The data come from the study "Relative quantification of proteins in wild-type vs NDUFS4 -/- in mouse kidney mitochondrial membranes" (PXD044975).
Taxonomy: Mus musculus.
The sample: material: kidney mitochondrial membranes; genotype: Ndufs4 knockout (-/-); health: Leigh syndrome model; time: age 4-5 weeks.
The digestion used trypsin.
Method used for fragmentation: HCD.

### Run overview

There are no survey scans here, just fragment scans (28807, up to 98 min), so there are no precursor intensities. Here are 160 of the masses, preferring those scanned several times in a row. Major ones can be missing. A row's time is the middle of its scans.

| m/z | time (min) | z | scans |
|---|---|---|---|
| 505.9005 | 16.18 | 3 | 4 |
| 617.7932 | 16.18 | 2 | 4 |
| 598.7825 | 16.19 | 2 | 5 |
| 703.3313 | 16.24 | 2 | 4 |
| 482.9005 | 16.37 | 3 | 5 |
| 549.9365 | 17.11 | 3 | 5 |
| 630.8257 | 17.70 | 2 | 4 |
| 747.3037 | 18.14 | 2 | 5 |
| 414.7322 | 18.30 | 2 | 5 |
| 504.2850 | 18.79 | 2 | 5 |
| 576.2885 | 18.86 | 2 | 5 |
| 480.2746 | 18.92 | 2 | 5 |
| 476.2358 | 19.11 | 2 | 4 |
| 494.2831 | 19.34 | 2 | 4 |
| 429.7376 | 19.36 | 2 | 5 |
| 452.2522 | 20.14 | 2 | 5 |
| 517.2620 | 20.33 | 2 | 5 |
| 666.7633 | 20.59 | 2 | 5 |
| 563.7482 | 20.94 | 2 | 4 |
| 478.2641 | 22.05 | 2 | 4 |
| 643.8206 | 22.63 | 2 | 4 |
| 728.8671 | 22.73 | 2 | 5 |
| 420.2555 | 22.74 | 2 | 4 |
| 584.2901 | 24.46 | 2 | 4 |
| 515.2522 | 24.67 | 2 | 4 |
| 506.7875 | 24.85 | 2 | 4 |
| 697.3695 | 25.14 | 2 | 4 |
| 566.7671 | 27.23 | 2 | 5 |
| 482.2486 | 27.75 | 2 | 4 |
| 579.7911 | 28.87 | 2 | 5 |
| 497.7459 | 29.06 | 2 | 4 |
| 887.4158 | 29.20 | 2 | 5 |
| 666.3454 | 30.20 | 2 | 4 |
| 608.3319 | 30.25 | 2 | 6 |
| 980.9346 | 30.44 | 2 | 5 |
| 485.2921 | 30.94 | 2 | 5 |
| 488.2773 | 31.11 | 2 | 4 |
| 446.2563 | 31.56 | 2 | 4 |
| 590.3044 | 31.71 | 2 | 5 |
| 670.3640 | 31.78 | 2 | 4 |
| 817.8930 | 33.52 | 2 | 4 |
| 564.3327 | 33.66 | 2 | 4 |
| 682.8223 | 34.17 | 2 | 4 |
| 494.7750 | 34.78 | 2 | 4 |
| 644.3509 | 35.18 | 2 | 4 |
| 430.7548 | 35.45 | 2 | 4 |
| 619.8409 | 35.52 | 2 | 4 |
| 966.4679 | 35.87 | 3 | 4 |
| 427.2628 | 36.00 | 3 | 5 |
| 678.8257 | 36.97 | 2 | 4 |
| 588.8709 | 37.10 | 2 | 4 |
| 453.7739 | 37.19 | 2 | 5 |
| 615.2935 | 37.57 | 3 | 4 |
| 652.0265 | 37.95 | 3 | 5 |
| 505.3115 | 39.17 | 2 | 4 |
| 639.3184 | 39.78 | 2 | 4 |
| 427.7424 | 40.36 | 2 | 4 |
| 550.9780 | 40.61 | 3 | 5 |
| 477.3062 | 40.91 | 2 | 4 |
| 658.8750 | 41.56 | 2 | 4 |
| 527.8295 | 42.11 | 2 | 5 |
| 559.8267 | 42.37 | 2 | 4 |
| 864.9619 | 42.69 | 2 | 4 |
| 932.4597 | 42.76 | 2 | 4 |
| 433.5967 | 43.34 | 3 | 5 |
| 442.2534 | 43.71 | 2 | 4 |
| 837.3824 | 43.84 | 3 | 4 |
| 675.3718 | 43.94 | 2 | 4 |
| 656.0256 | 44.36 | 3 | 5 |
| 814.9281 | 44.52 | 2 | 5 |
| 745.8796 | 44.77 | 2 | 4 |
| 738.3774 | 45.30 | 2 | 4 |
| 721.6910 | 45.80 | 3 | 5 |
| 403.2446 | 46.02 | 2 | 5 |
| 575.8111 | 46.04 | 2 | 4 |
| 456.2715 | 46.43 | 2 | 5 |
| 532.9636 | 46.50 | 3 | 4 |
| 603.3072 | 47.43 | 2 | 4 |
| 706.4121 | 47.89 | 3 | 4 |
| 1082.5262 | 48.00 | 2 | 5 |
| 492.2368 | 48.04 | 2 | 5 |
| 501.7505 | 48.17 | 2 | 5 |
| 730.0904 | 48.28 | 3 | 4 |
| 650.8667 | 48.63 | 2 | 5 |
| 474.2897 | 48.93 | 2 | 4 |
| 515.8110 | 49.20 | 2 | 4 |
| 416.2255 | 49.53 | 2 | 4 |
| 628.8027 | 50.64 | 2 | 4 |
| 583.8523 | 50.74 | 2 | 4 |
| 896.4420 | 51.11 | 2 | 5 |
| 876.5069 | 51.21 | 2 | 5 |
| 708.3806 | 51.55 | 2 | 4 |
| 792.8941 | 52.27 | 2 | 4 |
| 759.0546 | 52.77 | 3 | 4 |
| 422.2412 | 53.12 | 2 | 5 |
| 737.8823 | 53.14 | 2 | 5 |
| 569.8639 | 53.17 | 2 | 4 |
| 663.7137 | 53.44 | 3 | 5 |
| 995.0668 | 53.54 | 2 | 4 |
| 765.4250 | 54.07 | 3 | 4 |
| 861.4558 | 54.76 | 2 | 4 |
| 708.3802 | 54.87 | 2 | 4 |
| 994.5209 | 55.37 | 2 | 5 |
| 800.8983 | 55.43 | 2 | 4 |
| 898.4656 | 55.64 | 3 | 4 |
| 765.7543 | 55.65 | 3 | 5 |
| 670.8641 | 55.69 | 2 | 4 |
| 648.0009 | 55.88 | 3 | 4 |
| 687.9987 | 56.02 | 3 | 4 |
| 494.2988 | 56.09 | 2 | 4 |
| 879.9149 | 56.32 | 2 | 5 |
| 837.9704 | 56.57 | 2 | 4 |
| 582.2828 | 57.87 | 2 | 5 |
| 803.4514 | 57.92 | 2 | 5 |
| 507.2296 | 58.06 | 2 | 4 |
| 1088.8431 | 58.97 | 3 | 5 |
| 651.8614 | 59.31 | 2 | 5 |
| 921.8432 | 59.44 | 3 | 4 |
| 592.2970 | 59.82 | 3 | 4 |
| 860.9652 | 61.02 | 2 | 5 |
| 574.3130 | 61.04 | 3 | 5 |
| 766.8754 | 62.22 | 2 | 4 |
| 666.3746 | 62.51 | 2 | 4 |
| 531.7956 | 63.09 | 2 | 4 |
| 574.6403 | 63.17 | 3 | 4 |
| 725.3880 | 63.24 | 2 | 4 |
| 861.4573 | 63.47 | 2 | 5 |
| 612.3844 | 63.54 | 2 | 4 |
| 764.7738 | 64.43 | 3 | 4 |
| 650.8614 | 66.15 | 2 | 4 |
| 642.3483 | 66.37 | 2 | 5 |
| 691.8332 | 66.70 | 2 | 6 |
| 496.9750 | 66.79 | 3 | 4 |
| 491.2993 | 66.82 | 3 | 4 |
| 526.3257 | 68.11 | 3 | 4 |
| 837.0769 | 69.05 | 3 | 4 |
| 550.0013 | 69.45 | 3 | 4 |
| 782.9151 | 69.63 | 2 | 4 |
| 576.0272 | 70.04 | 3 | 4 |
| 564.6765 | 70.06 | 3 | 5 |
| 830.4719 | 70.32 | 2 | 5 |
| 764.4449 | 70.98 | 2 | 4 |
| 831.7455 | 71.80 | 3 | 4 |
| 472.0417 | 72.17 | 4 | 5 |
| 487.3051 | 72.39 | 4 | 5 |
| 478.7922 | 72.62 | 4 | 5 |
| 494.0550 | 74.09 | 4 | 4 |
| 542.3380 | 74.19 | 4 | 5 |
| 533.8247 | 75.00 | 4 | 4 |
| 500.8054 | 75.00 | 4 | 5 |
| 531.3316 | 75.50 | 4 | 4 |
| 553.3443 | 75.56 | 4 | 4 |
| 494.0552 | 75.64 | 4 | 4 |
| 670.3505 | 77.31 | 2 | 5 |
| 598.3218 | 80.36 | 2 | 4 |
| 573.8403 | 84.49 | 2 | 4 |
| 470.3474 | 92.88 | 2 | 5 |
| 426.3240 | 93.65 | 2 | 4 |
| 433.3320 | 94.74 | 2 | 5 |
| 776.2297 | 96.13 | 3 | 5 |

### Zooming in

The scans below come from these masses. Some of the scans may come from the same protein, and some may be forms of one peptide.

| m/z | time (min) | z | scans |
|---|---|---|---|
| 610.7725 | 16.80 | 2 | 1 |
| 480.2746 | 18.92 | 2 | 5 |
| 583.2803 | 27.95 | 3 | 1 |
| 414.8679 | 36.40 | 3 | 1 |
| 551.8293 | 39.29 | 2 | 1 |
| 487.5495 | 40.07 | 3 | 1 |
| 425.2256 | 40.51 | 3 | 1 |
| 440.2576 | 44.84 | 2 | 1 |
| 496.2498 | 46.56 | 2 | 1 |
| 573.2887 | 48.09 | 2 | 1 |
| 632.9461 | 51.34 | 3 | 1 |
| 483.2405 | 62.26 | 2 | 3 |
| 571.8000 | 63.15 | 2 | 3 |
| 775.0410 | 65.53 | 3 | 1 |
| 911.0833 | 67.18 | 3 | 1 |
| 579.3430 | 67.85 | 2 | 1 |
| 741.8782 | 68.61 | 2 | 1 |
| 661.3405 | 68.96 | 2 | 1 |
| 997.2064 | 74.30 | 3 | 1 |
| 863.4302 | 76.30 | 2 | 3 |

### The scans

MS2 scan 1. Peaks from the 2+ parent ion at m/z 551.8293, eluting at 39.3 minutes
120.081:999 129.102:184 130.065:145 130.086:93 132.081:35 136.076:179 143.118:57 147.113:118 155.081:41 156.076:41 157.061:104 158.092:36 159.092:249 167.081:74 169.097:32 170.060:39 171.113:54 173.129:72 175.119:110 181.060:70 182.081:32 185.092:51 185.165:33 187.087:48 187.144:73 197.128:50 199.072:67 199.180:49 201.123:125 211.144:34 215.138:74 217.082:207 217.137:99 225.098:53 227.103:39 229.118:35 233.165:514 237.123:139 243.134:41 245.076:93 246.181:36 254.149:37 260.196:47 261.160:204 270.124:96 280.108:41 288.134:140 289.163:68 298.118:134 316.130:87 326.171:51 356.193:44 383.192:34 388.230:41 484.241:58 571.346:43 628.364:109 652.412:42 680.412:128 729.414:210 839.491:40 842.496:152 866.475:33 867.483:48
Possible identities:
- LFITGPEVVK, near certain, 99%
Fragment assignments: 120.081 = F immonium; 129.102 = y1-H2O+; 130.086 = y1-NH3+; 147.113 = y1+; 233.165 = a2+; 246.181 = y2+; 261.160 = b2+; 326.171 = internal PEV; 383.192 = internal GPEV; 571.346 = y5+; 628.364 = y6+; 729.414 = y7+; 842.496 = y8+

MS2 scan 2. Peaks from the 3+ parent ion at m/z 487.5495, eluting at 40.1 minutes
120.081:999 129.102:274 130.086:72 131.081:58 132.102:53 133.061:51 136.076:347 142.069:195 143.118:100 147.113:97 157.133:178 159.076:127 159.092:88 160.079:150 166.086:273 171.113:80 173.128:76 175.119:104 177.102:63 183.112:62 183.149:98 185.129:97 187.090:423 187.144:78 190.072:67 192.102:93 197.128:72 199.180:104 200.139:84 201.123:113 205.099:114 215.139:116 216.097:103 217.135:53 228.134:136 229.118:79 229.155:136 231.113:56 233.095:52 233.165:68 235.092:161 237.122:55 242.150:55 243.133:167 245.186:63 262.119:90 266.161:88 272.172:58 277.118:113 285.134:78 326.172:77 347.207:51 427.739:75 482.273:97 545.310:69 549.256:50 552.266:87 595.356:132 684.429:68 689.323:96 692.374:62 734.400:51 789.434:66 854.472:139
Possible identities:
- MMTGGFFHKEEF, likely, 80%
Fragment assignments: 120.081 = F immonium; 166.086 = y1+; 216.097 = internal TGG; 235.092 = a2+; 262.119 = internal GGF; 277.118 = y2-H2O+; 549.256 = y9++; 552.266 = y4+; 689.323 = y5+

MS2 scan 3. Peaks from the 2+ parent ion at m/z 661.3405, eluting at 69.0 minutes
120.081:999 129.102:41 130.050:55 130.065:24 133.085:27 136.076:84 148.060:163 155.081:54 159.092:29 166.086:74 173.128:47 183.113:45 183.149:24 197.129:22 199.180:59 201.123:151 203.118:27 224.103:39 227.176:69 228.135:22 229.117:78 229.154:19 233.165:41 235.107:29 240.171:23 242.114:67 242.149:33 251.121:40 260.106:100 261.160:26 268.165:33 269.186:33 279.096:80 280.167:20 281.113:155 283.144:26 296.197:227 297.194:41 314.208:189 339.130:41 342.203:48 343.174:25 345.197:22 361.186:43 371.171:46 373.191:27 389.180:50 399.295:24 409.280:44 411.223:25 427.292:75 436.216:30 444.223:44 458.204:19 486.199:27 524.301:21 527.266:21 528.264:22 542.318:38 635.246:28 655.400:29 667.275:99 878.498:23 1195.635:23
Possible identities:
- ISLLLDPGSFME, near certain, 99%
Fragment assignments: 120.081 = F immonium; 130.050 = y1-H2O+; 148.060 = y1+; 155.081 = internal PG; 173.128 = a2+; 183.113 = b2-H2O+; 199.180 = internal LL-CO; 201.123 = b2+; 224.103 = internal PGS-H2O; 227.176 = internal LL; 229.117 = internal LD; 235.107 = internal SF; 242.114 = internal PGS; 296.197 = b3-H2O+; 314.208 = b3+; 342.203 = internal LLD; 389.180 = internal PGSF; 399.295 = a4+; 409.280 = b4-H2O+; 427.292 = b4+; 655.400 = b6+; 667.275 = y6+; 878.498 = b9-H2O+

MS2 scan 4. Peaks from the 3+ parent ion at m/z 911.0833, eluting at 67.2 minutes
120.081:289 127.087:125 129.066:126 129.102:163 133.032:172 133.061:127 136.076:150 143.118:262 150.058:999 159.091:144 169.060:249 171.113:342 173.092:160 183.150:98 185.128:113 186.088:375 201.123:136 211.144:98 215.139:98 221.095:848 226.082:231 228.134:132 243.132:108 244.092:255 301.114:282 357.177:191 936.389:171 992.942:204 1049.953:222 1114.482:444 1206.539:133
Possible identities:
- GQDMETEAHQNKLEEMINELAVAM, very likely, 90%
Fragment assignments: 143.118 = internal AV-CO; 150.058 = y1+; 169.060 = b2-NH3+; 171.113 = internal AV; 185.128 = internal LA; 186.088 = b2+; 215.139 = internal LE-CO; 221.095 = y2+; 228.134 = internal IN; 243.132 = internal LE; 244.092 = internal QD; 301.114 = b3+; 357.177 = internal INE; 936.389 = b16++; 992.942 = b17++; 1049.953 = b18++; 1114.482 = b19++; 1206.539 = b21++

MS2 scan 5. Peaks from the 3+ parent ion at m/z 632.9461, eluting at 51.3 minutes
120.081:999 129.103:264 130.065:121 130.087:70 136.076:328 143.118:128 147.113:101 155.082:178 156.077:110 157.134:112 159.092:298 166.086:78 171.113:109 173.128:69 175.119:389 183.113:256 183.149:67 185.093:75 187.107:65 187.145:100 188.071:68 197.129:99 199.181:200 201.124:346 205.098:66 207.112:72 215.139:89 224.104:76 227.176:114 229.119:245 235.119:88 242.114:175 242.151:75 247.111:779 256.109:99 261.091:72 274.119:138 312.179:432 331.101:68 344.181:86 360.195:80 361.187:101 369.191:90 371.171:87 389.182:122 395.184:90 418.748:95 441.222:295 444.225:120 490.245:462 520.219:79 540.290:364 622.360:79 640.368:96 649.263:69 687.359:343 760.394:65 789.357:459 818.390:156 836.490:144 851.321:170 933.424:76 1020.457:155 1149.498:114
Possible identities:
- LDPGSFMESDMFVEHR, near certain, 99%
Fragment assignments: 120.081 = F immonium; 175.119 = y1+; 201.124 = a2+; 224.104 = internal PGS-H2O; 229.119 = b2+; 242.114 = internal PGS; 312.179 = y2+; 344.181 = y5++; 389.182 = internal PGSF; 441.222 = y3+; 540.290 = y4+; 649.263 = internal PGSFME; 687.359 = y5+; 818.390 = y6+; 933.424 = y7+; 1020.457 = y8+; 1149.498 = y9+

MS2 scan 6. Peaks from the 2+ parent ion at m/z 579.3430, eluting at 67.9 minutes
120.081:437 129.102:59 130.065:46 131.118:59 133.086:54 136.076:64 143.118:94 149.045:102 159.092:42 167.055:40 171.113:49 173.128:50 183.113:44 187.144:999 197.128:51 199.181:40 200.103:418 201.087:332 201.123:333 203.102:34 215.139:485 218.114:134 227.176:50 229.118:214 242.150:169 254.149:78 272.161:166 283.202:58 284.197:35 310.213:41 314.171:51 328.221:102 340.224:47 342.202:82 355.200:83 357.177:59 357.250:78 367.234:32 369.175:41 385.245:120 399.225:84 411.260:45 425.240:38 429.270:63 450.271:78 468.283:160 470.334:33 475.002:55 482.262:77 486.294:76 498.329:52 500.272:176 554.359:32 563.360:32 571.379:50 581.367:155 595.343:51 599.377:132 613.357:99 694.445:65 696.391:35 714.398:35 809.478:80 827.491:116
Possible identities:
- TLLTGLLDLQA, near certain, 99%
Fragment assignments: 143.118 = internal GL-CO; 171.113 = internal GL; 187.144 = a2+; 197.128 = b2-H2O+; 199.181 = internal LL-CO; 200.103 = y2-H2O+; 201.087 = y2-NH3+; 201.123 = internal LD-CO; 215.139 = b2+; 218.114 = y2+; 227.176 = internal LL; 229.118 = internal LD; 242.150 = internal LQ; 254.149 = internal LTG-H2O; 272.161 = internal LTG; 284.197 = internal GLL; 310.213 = b3-H2O+; 314.171 = y3-NH3+; 328.221 = b3+; 342.202 = internal LLD; 357.177 = internal DLQ; 385.245 = internal LLTG; 399.225 = internal GLLD; 411.260 = b4-H2O+; 429.270 = b4+; 468.283 = b5-H2O+; 486.294 = b5+; 571.379 = a6+; 581.367 = b6-H2O+; 599.377 = b6+; 694.445 = b7-H2O+; 809.478 = b8-H2O+; 827.491 = b8+

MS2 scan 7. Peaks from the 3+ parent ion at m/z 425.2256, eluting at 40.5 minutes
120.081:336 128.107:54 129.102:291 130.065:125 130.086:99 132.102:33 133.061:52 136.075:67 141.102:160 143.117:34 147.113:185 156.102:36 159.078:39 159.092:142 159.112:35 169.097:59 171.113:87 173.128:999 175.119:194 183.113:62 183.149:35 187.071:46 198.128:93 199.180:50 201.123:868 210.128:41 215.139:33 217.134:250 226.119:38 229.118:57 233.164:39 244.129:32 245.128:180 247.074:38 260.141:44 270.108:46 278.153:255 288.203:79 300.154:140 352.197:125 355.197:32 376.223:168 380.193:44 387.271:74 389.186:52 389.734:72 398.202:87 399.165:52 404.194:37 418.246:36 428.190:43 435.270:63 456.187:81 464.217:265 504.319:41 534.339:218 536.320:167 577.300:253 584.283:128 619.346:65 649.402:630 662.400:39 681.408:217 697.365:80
Possible identities:
- KGPDWILGEMK, near certain, 99%
Fragment assignments: 129.102 = y1-H2O+; 130.086 = y1-NH3+; 147.113 = y1+; 159.092 = W immonium; 169.097 = b2-NH3+; 260.141 = y2-H2O+; 278.153 = y2+; 380.193 = b4-H2O+; 389.186 = y3-H2O+; 398.202 = b4+; 464.217 = y4+; 577.300 = y5+; 584.283 = b5+; 697.365 = b6+

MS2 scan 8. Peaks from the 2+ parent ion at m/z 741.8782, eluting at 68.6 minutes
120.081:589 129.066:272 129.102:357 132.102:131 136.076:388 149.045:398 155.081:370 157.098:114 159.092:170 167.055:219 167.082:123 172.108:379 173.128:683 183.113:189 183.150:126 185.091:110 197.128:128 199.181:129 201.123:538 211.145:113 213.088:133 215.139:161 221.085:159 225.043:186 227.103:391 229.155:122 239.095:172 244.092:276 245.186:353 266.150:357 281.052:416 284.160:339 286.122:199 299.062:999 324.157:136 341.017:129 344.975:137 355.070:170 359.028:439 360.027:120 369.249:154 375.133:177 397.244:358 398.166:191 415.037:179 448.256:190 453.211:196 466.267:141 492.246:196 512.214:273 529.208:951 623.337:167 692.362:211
Possible identities:
- GADPGMPEPSVLSLL, likely, 65%
Fragment assignments: 129.066 = b2+; 132.102 = y1+; 244.092 = b3+; 245.186 = y2+; 398.166 = b5+; 529.208 = b6+

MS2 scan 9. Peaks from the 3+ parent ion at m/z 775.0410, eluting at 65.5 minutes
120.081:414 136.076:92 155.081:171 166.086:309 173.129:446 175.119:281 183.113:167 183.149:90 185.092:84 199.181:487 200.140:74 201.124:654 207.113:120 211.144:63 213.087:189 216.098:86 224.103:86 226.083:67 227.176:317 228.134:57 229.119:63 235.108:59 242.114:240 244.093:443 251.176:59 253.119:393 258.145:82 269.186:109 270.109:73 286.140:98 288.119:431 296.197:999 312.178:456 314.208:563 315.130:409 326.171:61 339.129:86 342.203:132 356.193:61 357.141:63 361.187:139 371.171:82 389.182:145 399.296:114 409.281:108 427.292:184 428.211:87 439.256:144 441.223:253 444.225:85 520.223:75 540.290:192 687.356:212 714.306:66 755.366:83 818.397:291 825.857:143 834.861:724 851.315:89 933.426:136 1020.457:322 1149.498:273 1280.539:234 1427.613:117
Compared with scan 5, this peptide measures about 426.28 Da heavier. Shared peaks include that scan's y2+, y3+, y4+, y5+, y6+, y7+, y8+ and y9+.
Possible identities:
- ISLLLDPGSFMESDMFVEHR, near certain, 99%
Fragment assignments: 120.081 = F immonium; 155.081 = internal PG; 173.129 = a2+; 175.119 = y1+; 183.113 = b2-H2O+; 185.092 = internal DP-CO; 199.181 = internal LL-CO; 201.124 = b2+; 207.113 = internal SF-CO; 213.087 = internal DP; 224.103 = internal PGS-H2O; 227.176 = internal LL; 229.119 = internal LD; 235.108 = internal SF; 242.114 = internal PGS; 270.109 = internal DPG; 296.197 = b3-H2O+; 312.178 = y2+; 314.208 = b3+; 326.171 = internal LDP; 342.203 = internal LLD; 357.141 = internal DPGS; 389.182 = internal PGSF; 399.296 = a4+; 409.281 = b4-H2O+; 427.292 = b4+; 439.256 = internal LLDP; 441.223 = y3+; 520.223 = internal PGSFM; 540.290 = y4+; 687.356 = y5+; 714.306 = y11++; 818.397 = y6+; 825.857 = y14-H2O++; 834.861 = y14++; 933.426 = y7+; 1020.457 = y8+; 1149.498 = y9+; 1280.539 = y10+; 1427.613 = y11+

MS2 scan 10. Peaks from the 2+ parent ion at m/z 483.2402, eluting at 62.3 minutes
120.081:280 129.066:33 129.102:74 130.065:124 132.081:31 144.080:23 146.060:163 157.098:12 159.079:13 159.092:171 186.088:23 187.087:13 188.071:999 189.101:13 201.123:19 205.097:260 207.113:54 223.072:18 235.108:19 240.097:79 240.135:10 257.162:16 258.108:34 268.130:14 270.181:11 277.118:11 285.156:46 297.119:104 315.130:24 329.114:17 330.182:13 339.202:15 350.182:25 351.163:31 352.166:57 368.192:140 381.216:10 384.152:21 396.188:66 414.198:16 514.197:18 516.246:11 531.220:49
Possible identities:
- EQGVLSFW, near certain, 99%
Fragment assignments: 120.081 = F immonium; 159.092 = W immonium; 187.087 = y1-H2O+; 205.097 = y1+; 240.097 = b2-H2O+; 258.108 = b2+; 270.181 = internal GVL; 285.156 = internal QGV; 297.119 = b3-H2O+; 315.130 = b3+; 352.166 = y2+; 396.188 = b4-H2O+; 414.198 = b4+

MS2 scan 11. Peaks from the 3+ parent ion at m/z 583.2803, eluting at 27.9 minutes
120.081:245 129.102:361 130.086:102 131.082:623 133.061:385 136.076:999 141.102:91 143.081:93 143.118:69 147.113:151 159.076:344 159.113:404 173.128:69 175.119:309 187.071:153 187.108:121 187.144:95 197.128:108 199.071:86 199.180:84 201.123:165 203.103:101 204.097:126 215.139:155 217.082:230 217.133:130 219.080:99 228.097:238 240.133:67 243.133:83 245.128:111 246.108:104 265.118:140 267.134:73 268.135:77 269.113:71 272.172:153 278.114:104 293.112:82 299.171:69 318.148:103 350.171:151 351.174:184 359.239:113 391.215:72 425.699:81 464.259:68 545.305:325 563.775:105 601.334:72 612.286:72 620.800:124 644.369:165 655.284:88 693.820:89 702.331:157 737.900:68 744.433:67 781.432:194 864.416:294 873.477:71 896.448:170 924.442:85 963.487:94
Possible identities:
- SASVYNTEDHVGEAIR, near certain, 99%
Fragment assignments: 131.082 = a2+; 136.076 = Y immonium; 159.076 = b2+; 159.113 = internal SV-CO; 175.119 = y1+; 187.071 = internal GE; 187.108 = internal SV; 228.097 = b3-H2O+; 246.108 = b3+; 278.114 = internal YN; 350.171 = internal SVY; 359.239 = y3+; 391.215 = y7++; 545.305 = y5+; 563.775 = y10++; 612.286 = y11-NH3++; 620.800 = y11++; 644.369 = y6+; 693.820 = y12-NH3++; 702.331 = y12++; 781.432 = y7+; 896.448 = y8+

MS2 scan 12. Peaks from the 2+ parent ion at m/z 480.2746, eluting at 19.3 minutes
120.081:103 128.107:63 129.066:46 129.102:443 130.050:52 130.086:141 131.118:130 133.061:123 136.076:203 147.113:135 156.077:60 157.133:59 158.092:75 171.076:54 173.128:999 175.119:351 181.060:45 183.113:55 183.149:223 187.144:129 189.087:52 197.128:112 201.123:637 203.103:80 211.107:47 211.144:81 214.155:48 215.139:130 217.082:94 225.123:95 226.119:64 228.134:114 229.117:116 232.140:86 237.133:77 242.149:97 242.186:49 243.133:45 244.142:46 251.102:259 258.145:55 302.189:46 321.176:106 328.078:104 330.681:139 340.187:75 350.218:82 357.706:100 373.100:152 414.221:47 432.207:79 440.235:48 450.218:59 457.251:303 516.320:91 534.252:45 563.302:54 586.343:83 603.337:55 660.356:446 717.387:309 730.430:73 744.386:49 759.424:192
Possible identities:
- TVVPLESSK, near certain, 99%
Fragment assignments: 129.102 = y1-H2O+; 130.086 = y1-NH3+; 147.113 = y1+; 173.128 = a2+; 183.113 = b2-H2O+; 201.123 = b2+; 321.176 = y3+; 330.681 = y6++; 340.187 = internal PLE; 432.207 = y4-H2O+; 450.218 = y4+; 563.302 = y5+; 660.356 = y6+; 759.424 = y7+

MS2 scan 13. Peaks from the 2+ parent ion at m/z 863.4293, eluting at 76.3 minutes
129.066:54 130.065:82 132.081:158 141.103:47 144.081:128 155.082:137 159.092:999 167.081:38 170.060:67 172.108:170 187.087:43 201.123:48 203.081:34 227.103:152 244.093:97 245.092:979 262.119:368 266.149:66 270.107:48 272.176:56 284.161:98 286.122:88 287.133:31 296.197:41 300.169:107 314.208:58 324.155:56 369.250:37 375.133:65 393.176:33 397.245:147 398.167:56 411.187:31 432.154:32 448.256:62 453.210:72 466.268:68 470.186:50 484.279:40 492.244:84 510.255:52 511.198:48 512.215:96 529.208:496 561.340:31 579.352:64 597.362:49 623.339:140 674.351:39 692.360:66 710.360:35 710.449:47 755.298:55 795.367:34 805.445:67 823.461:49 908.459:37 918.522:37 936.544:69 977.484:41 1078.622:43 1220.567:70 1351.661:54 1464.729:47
Possible identities:
- GADPGMPEPSVLSLLWG, very likely, 90%
Fragment assignments: 129.066 = b2+; 159.092 = W immonium; 244.093 = b3+; 262.119 = y2+; 266.149 = internal PSV-H2O; 270.107 = internal DPG; 284.161 = internal PSV; 286.122 = internal PGM; 296.197 = internal LSL-H2O; 314.208 = internal LSL; 324.155 = internal PEP; 397.245 = internal PSVL; 398.167 = b5+; 411.187 = internal PEPS; 484.279 = internal PSVLS; 510.255 = internal PEPSV; 511.198 = b6-H2O+; 512.215 = internal PGMPE; 529.208 = b6+; 597.362 = internal PSVLSL; 623.339 = internal PEPSVL; 755.298 = b8+; 1220.567 = b13-H2O+; 1351.661 = b14+; 1464.729 = b15+

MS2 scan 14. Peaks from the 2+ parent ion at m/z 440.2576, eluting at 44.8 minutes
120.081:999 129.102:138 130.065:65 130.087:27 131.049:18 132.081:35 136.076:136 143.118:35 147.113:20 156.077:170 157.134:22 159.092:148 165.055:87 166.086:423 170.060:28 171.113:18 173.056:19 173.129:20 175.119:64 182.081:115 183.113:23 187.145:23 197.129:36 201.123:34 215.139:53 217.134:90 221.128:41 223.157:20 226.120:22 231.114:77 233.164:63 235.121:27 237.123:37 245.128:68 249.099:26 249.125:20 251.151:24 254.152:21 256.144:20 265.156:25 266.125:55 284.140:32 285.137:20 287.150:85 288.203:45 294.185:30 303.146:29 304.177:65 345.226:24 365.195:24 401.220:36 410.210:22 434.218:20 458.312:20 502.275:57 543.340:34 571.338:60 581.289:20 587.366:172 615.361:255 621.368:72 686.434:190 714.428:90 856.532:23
Possible identities:
- FRPTLVF, very likely, 90%
Fragment assignments: 120.081 = F immonium; 166.086 = y1+; 187.145 = internal TL-CO; 197.129 = internal TL-H2O; 215.139 = internal TL; 265.156 = y2+; 287.150 = b2-NH3+; 304.177 = b2+; 502.275 = b4+; 587.366 = a5+; 615.361 = b5+; 686.434 = a6+; 714.428 = b6+

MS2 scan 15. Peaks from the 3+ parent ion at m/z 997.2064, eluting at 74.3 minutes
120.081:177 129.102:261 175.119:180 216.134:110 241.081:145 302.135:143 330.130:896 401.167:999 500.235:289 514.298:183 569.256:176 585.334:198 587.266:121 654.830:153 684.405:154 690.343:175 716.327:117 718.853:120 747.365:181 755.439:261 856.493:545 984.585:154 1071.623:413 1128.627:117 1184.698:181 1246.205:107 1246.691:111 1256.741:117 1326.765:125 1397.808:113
Possible identities:
- [Acetyl]-TDAAVSFAKDFLAGGVAAAISKTAVAPIER, near certain, 99%
Fragment assignments: 120.081 = F immonium; 175.119 = y1+; 216.134 = internal SK; 241.081 = b2-H2O+; 302.135 = a3+; 330.130 = b3+; 401.167 = b4+; 500.235 = b5+; 514.298 = y4+; 569.256 = b6-H2O+; 585.334 = y5+; 587.266 = b6+; 654.830 = b12++; 684.405 = y6+; 690.343 = b13++; 716.327 = b7-H2O+; 718.853 = b14++; 747.365 = b15++; 755.439 = y7+; 856.493 = y8+; 984.585 = y9+; 1071.623 = y10+; 1128.627 = y23++; 1184.698 = y11+; 1326.765 = y13+; 1397.808 = y14+

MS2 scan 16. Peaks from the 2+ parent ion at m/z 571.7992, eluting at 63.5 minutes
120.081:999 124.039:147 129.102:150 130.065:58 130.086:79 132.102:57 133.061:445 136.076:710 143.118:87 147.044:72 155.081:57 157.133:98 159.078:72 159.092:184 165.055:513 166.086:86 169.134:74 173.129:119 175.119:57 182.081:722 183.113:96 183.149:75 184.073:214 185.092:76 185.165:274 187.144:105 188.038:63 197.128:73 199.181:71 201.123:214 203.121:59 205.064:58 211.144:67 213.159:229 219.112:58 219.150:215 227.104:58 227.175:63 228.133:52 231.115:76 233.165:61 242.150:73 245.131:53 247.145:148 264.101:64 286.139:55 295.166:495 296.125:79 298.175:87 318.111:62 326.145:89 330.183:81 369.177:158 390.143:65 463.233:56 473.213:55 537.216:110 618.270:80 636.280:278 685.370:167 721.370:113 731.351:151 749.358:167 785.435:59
Possible identities:
- GM[Oxidation]GGAFVLVLY, near certain, 99%
Fragment assignments: 120.081 = F immonium; 136.076 = Y immonium; 182.081 = y1+; 205.064 = b2+; 295.166 = y2+; 326.145 = b5-CH4SO+; 390.143 = b5+; 473.213 = b6-CH4SO+; 537.216 = b6+; 618.270 = b7-H2O+; 636.280 = b7+; 685.370 = b8-CH4SO+; 721.370 = a8+; 731.351 = b8-H2O+; 749.358 = b8+

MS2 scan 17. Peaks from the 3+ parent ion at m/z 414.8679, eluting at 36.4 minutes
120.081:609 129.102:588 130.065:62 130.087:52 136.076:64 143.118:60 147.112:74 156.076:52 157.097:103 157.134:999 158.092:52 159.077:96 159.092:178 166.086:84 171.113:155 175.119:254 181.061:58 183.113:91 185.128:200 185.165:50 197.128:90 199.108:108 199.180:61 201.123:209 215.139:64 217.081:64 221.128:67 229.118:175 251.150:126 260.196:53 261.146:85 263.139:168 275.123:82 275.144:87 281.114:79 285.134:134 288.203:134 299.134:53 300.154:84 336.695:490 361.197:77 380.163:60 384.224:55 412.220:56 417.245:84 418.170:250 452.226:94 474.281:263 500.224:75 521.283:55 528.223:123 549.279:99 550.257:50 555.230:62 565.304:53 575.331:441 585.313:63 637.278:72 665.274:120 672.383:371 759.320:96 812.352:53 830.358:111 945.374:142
Possible identities:
- IAIDAGFHHFD, very likely, 95%
Fragment assignments: 120.081 = F immonium; 157.134 = a2+; 185.128 = b2+; 281.114 = y2+; 300.154 = internal AID; 380.163 = y6++; 418.170 = y3+; 555.230 = y4+; 759.320 = y6+; 812.352 = y7-H2O+; 830.358 = y7+

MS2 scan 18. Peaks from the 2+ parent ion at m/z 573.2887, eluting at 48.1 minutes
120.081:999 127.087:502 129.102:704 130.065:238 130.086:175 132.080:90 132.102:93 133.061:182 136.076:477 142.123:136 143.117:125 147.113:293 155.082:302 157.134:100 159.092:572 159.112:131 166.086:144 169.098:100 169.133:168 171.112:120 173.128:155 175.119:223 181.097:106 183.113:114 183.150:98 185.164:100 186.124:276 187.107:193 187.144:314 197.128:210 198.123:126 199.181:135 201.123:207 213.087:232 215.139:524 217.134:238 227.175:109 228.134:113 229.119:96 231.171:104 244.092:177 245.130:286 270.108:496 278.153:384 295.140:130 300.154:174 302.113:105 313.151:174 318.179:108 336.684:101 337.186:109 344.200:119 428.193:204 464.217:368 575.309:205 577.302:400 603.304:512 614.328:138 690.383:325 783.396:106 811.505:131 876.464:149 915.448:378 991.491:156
Compared with scan 7, this peptide measures about 128.09 Da lighter. The peaks in common include scan 7's y1+, y2+, y4+ and y5+. Moved by the same mass: that scan's b4+ to 270.108 (b3+ here).
Possible identities:
- GPDWILGEMK, near certain, 99%
Fragment assignments: 127.087 = a2+; 129.102 = y1-H2O+; 130.086 = y1-NH3+; 147.113 = y1+; 155.082 = b2+; 159.092 = W immonium; 270.108 = b3+; 278.153 = y2+; 300.154 = internal LGE; 337.186 = y6-NH3++; 464.217 = y4+; 577.302 = y5+; 690.383 = y6+; 876.464 = y7+; 991.491 = y8+

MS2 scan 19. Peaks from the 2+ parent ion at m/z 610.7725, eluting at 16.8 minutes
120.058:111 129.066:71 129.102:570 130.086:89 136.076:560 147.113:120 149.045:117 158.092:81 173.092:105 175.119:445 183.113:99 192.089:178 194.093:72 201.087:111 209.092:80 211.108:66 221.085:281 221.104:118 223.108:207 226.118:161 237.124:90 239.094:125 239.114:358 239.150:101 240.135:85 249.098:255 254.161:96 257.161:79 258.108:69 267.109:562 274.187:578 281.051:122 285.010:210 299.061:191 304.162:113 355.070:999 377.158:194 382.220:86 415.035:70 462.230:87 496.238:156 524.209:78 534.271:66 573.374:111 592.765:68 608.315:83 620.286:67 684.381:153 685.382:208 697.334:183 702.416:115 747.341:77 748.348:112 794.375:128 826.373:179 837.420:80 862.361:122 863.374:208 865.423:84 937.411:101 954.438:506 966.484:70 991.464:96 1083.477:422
Possible identities:
- HEQEYMEVR, near certain, 99%
Fragment assignments: 136.076 = Y immonium; 158.092 = y1-NH3+; 175.119 = y1+; 239.114 = a2+; 249.098 = b2-H2O+; 257.161 = y2-NH3+; 258.108 = internal EQ; 267.109 = b2+; 274.187 = y2+; 377.158 = b3-H2O+; 524.209 = b4+; 534.271 = y4+; 697.334 = y5+; 826.373 = y6+; 937.411 = y7-NH3+; 954.438 = y7+; 1083.477 = y8+

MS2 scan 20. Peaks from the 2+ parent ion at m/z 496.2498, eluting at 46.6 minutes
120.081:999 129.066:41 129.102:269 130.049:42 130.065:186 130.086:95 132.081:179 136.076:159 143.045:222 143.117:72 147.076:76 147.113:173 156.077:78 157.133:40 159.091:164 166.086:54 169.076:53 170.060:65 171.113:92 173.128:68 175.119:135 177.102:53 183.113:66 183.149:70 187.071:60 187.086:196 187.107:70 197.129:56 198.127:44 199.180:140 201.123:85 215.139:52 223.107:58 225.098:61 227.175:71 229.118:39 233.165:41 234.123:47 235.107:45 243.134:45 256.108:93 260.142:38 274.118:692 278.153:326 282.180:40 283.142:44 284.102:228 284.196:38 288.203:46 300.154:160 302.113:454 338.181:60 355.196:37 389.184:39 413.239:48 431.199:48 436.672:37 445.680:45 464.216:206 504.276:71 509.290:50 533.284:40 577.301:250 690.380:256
Compared with scan 18, the neutral mass is about 154.08 Da lighter. Recurring here: scan 18's y1+, y2+, y4+, y5+ and y6+.
Possible identities:
- DWILGEMK, near certain, 99%
Fragment assignments: 129.102 = y1-H2O+; 130.086 = y1-NH3+; 147.113 = y1+; 159.091 = W immonium; 260.142 = y2-H2O+; 274.118 = a2+; 278.153 = y2+; 284.102 = b2-H2O+; 284.196 = internal ILG; 300.154 = internal LGE; 302.113 = b2+; 389.184 = y3-H2O+; 413.239 = internal ILGE; 431.199 = internal LGEM; 464.216 = y4+; 577.301 = y5+; 690.380 = y6+

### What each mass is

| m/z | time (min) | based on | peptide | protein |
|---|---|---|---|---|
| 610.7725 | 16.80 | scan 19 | HEQEYMEVR | Tmed2 |
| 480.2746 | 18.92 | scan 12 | TVVPLESSK | Pccb |
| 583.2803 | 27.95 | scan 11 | SASVYNTEDHVGEAIR | Akr1c21 |
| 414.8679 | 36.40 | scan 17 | IAIDAGFHHFD | Akr1c21 |
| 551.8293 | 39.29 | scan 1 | LFITGPEVVK | Pccb |
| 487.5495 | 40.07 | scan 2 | MMTGGFFHKEEF (uncertain) | Abat, if the peptide is right |
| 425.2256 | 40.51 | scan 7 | KGPDWILGEMK | Ndufv1 |
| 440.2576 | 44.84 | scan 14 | FRPTLVF | Abat |
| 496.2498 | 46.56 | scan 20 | DWILGEMK | Ndufv1 |
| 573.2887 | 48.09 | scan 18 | GPDWILGEMK | Ndufv1 |
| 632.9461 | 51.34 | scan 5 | LDPGSFMESDMFVEHR | Pccb |
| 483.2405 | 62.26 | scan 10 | EQGVLSFW | Slc25a5 |
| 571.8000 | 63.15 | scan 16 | GM[Oxidation]GGAFVLVLY | Slc25a5 (or a close relative) |
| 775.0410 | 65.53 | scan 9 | ISLLLDPGSFMESDMFVEHR | Pccb |
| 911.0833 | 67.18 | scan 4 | GQDMETEAHQNKLEEMINELAVAM | Tmed2 |
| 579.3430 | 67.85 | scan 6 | TLLTGLLDLQA | Abat |
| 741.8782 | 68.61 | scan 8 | GADPGMPEPSVLSLL (uncertain) | Tomm7, if the peptide is right |
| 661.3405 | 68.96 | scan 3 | ISLLLDPGSFME | Pccb |
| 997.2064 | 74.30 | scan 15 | [Acetyl]-TDAAVSFAKDFLAGGVAAAISKTAVAPIER | Slc25a5 |
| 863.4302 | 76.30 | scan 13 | GADPGMPEPSVLSLLWG | Tomm7 |

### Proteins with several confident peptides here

- Scans 1, 3, 5, 9 and 12: 5 peptides of Propionyl-CoA carboxylase beta chain, mitochondrial (Pccb, Q99MN9). These scans cover residues 72-91, 225-234 and 306-314 of its 541 residues.
- Scans 4 and 19: 2 peptides of Transmembrane emp24 domain-containing protein 2 (Tmed2, Q9R0Q3). These scans cover residues 118-141 and 146-154 of its 201 residues.
- Scans 6 and 14: 2 peptides of 4-aminobutyrate aminotransferase, mitochondrial (Abat, P61922). These scans cover residues 414-424 and 474-480 of its 500 residues. Scan 2 may belong here too.
- Scans 7, 18 and 20: 3 peptides of NADH dehydrogenase [ubiquinone] flavoprotein 1, mitochondrial (Ndufv1, Q91YT0). These scans cover residues 71-81 of its 464 residues.
- Scans 10, 15 and 16: 3 peptides of ADP/ATP translocase 2 (Slc25a5, P51881). These scans cover residues 2-31, 64-71 and 281-291 of its 298 residues. 1 of the peptides could also come from a close relative.
- Scans 11 and 17: 2 peptides of Aldo-keto reductase family 1 member C21 (Akr1c21, Q91WR5). These scans cover residues 40-66 of its 323 residues.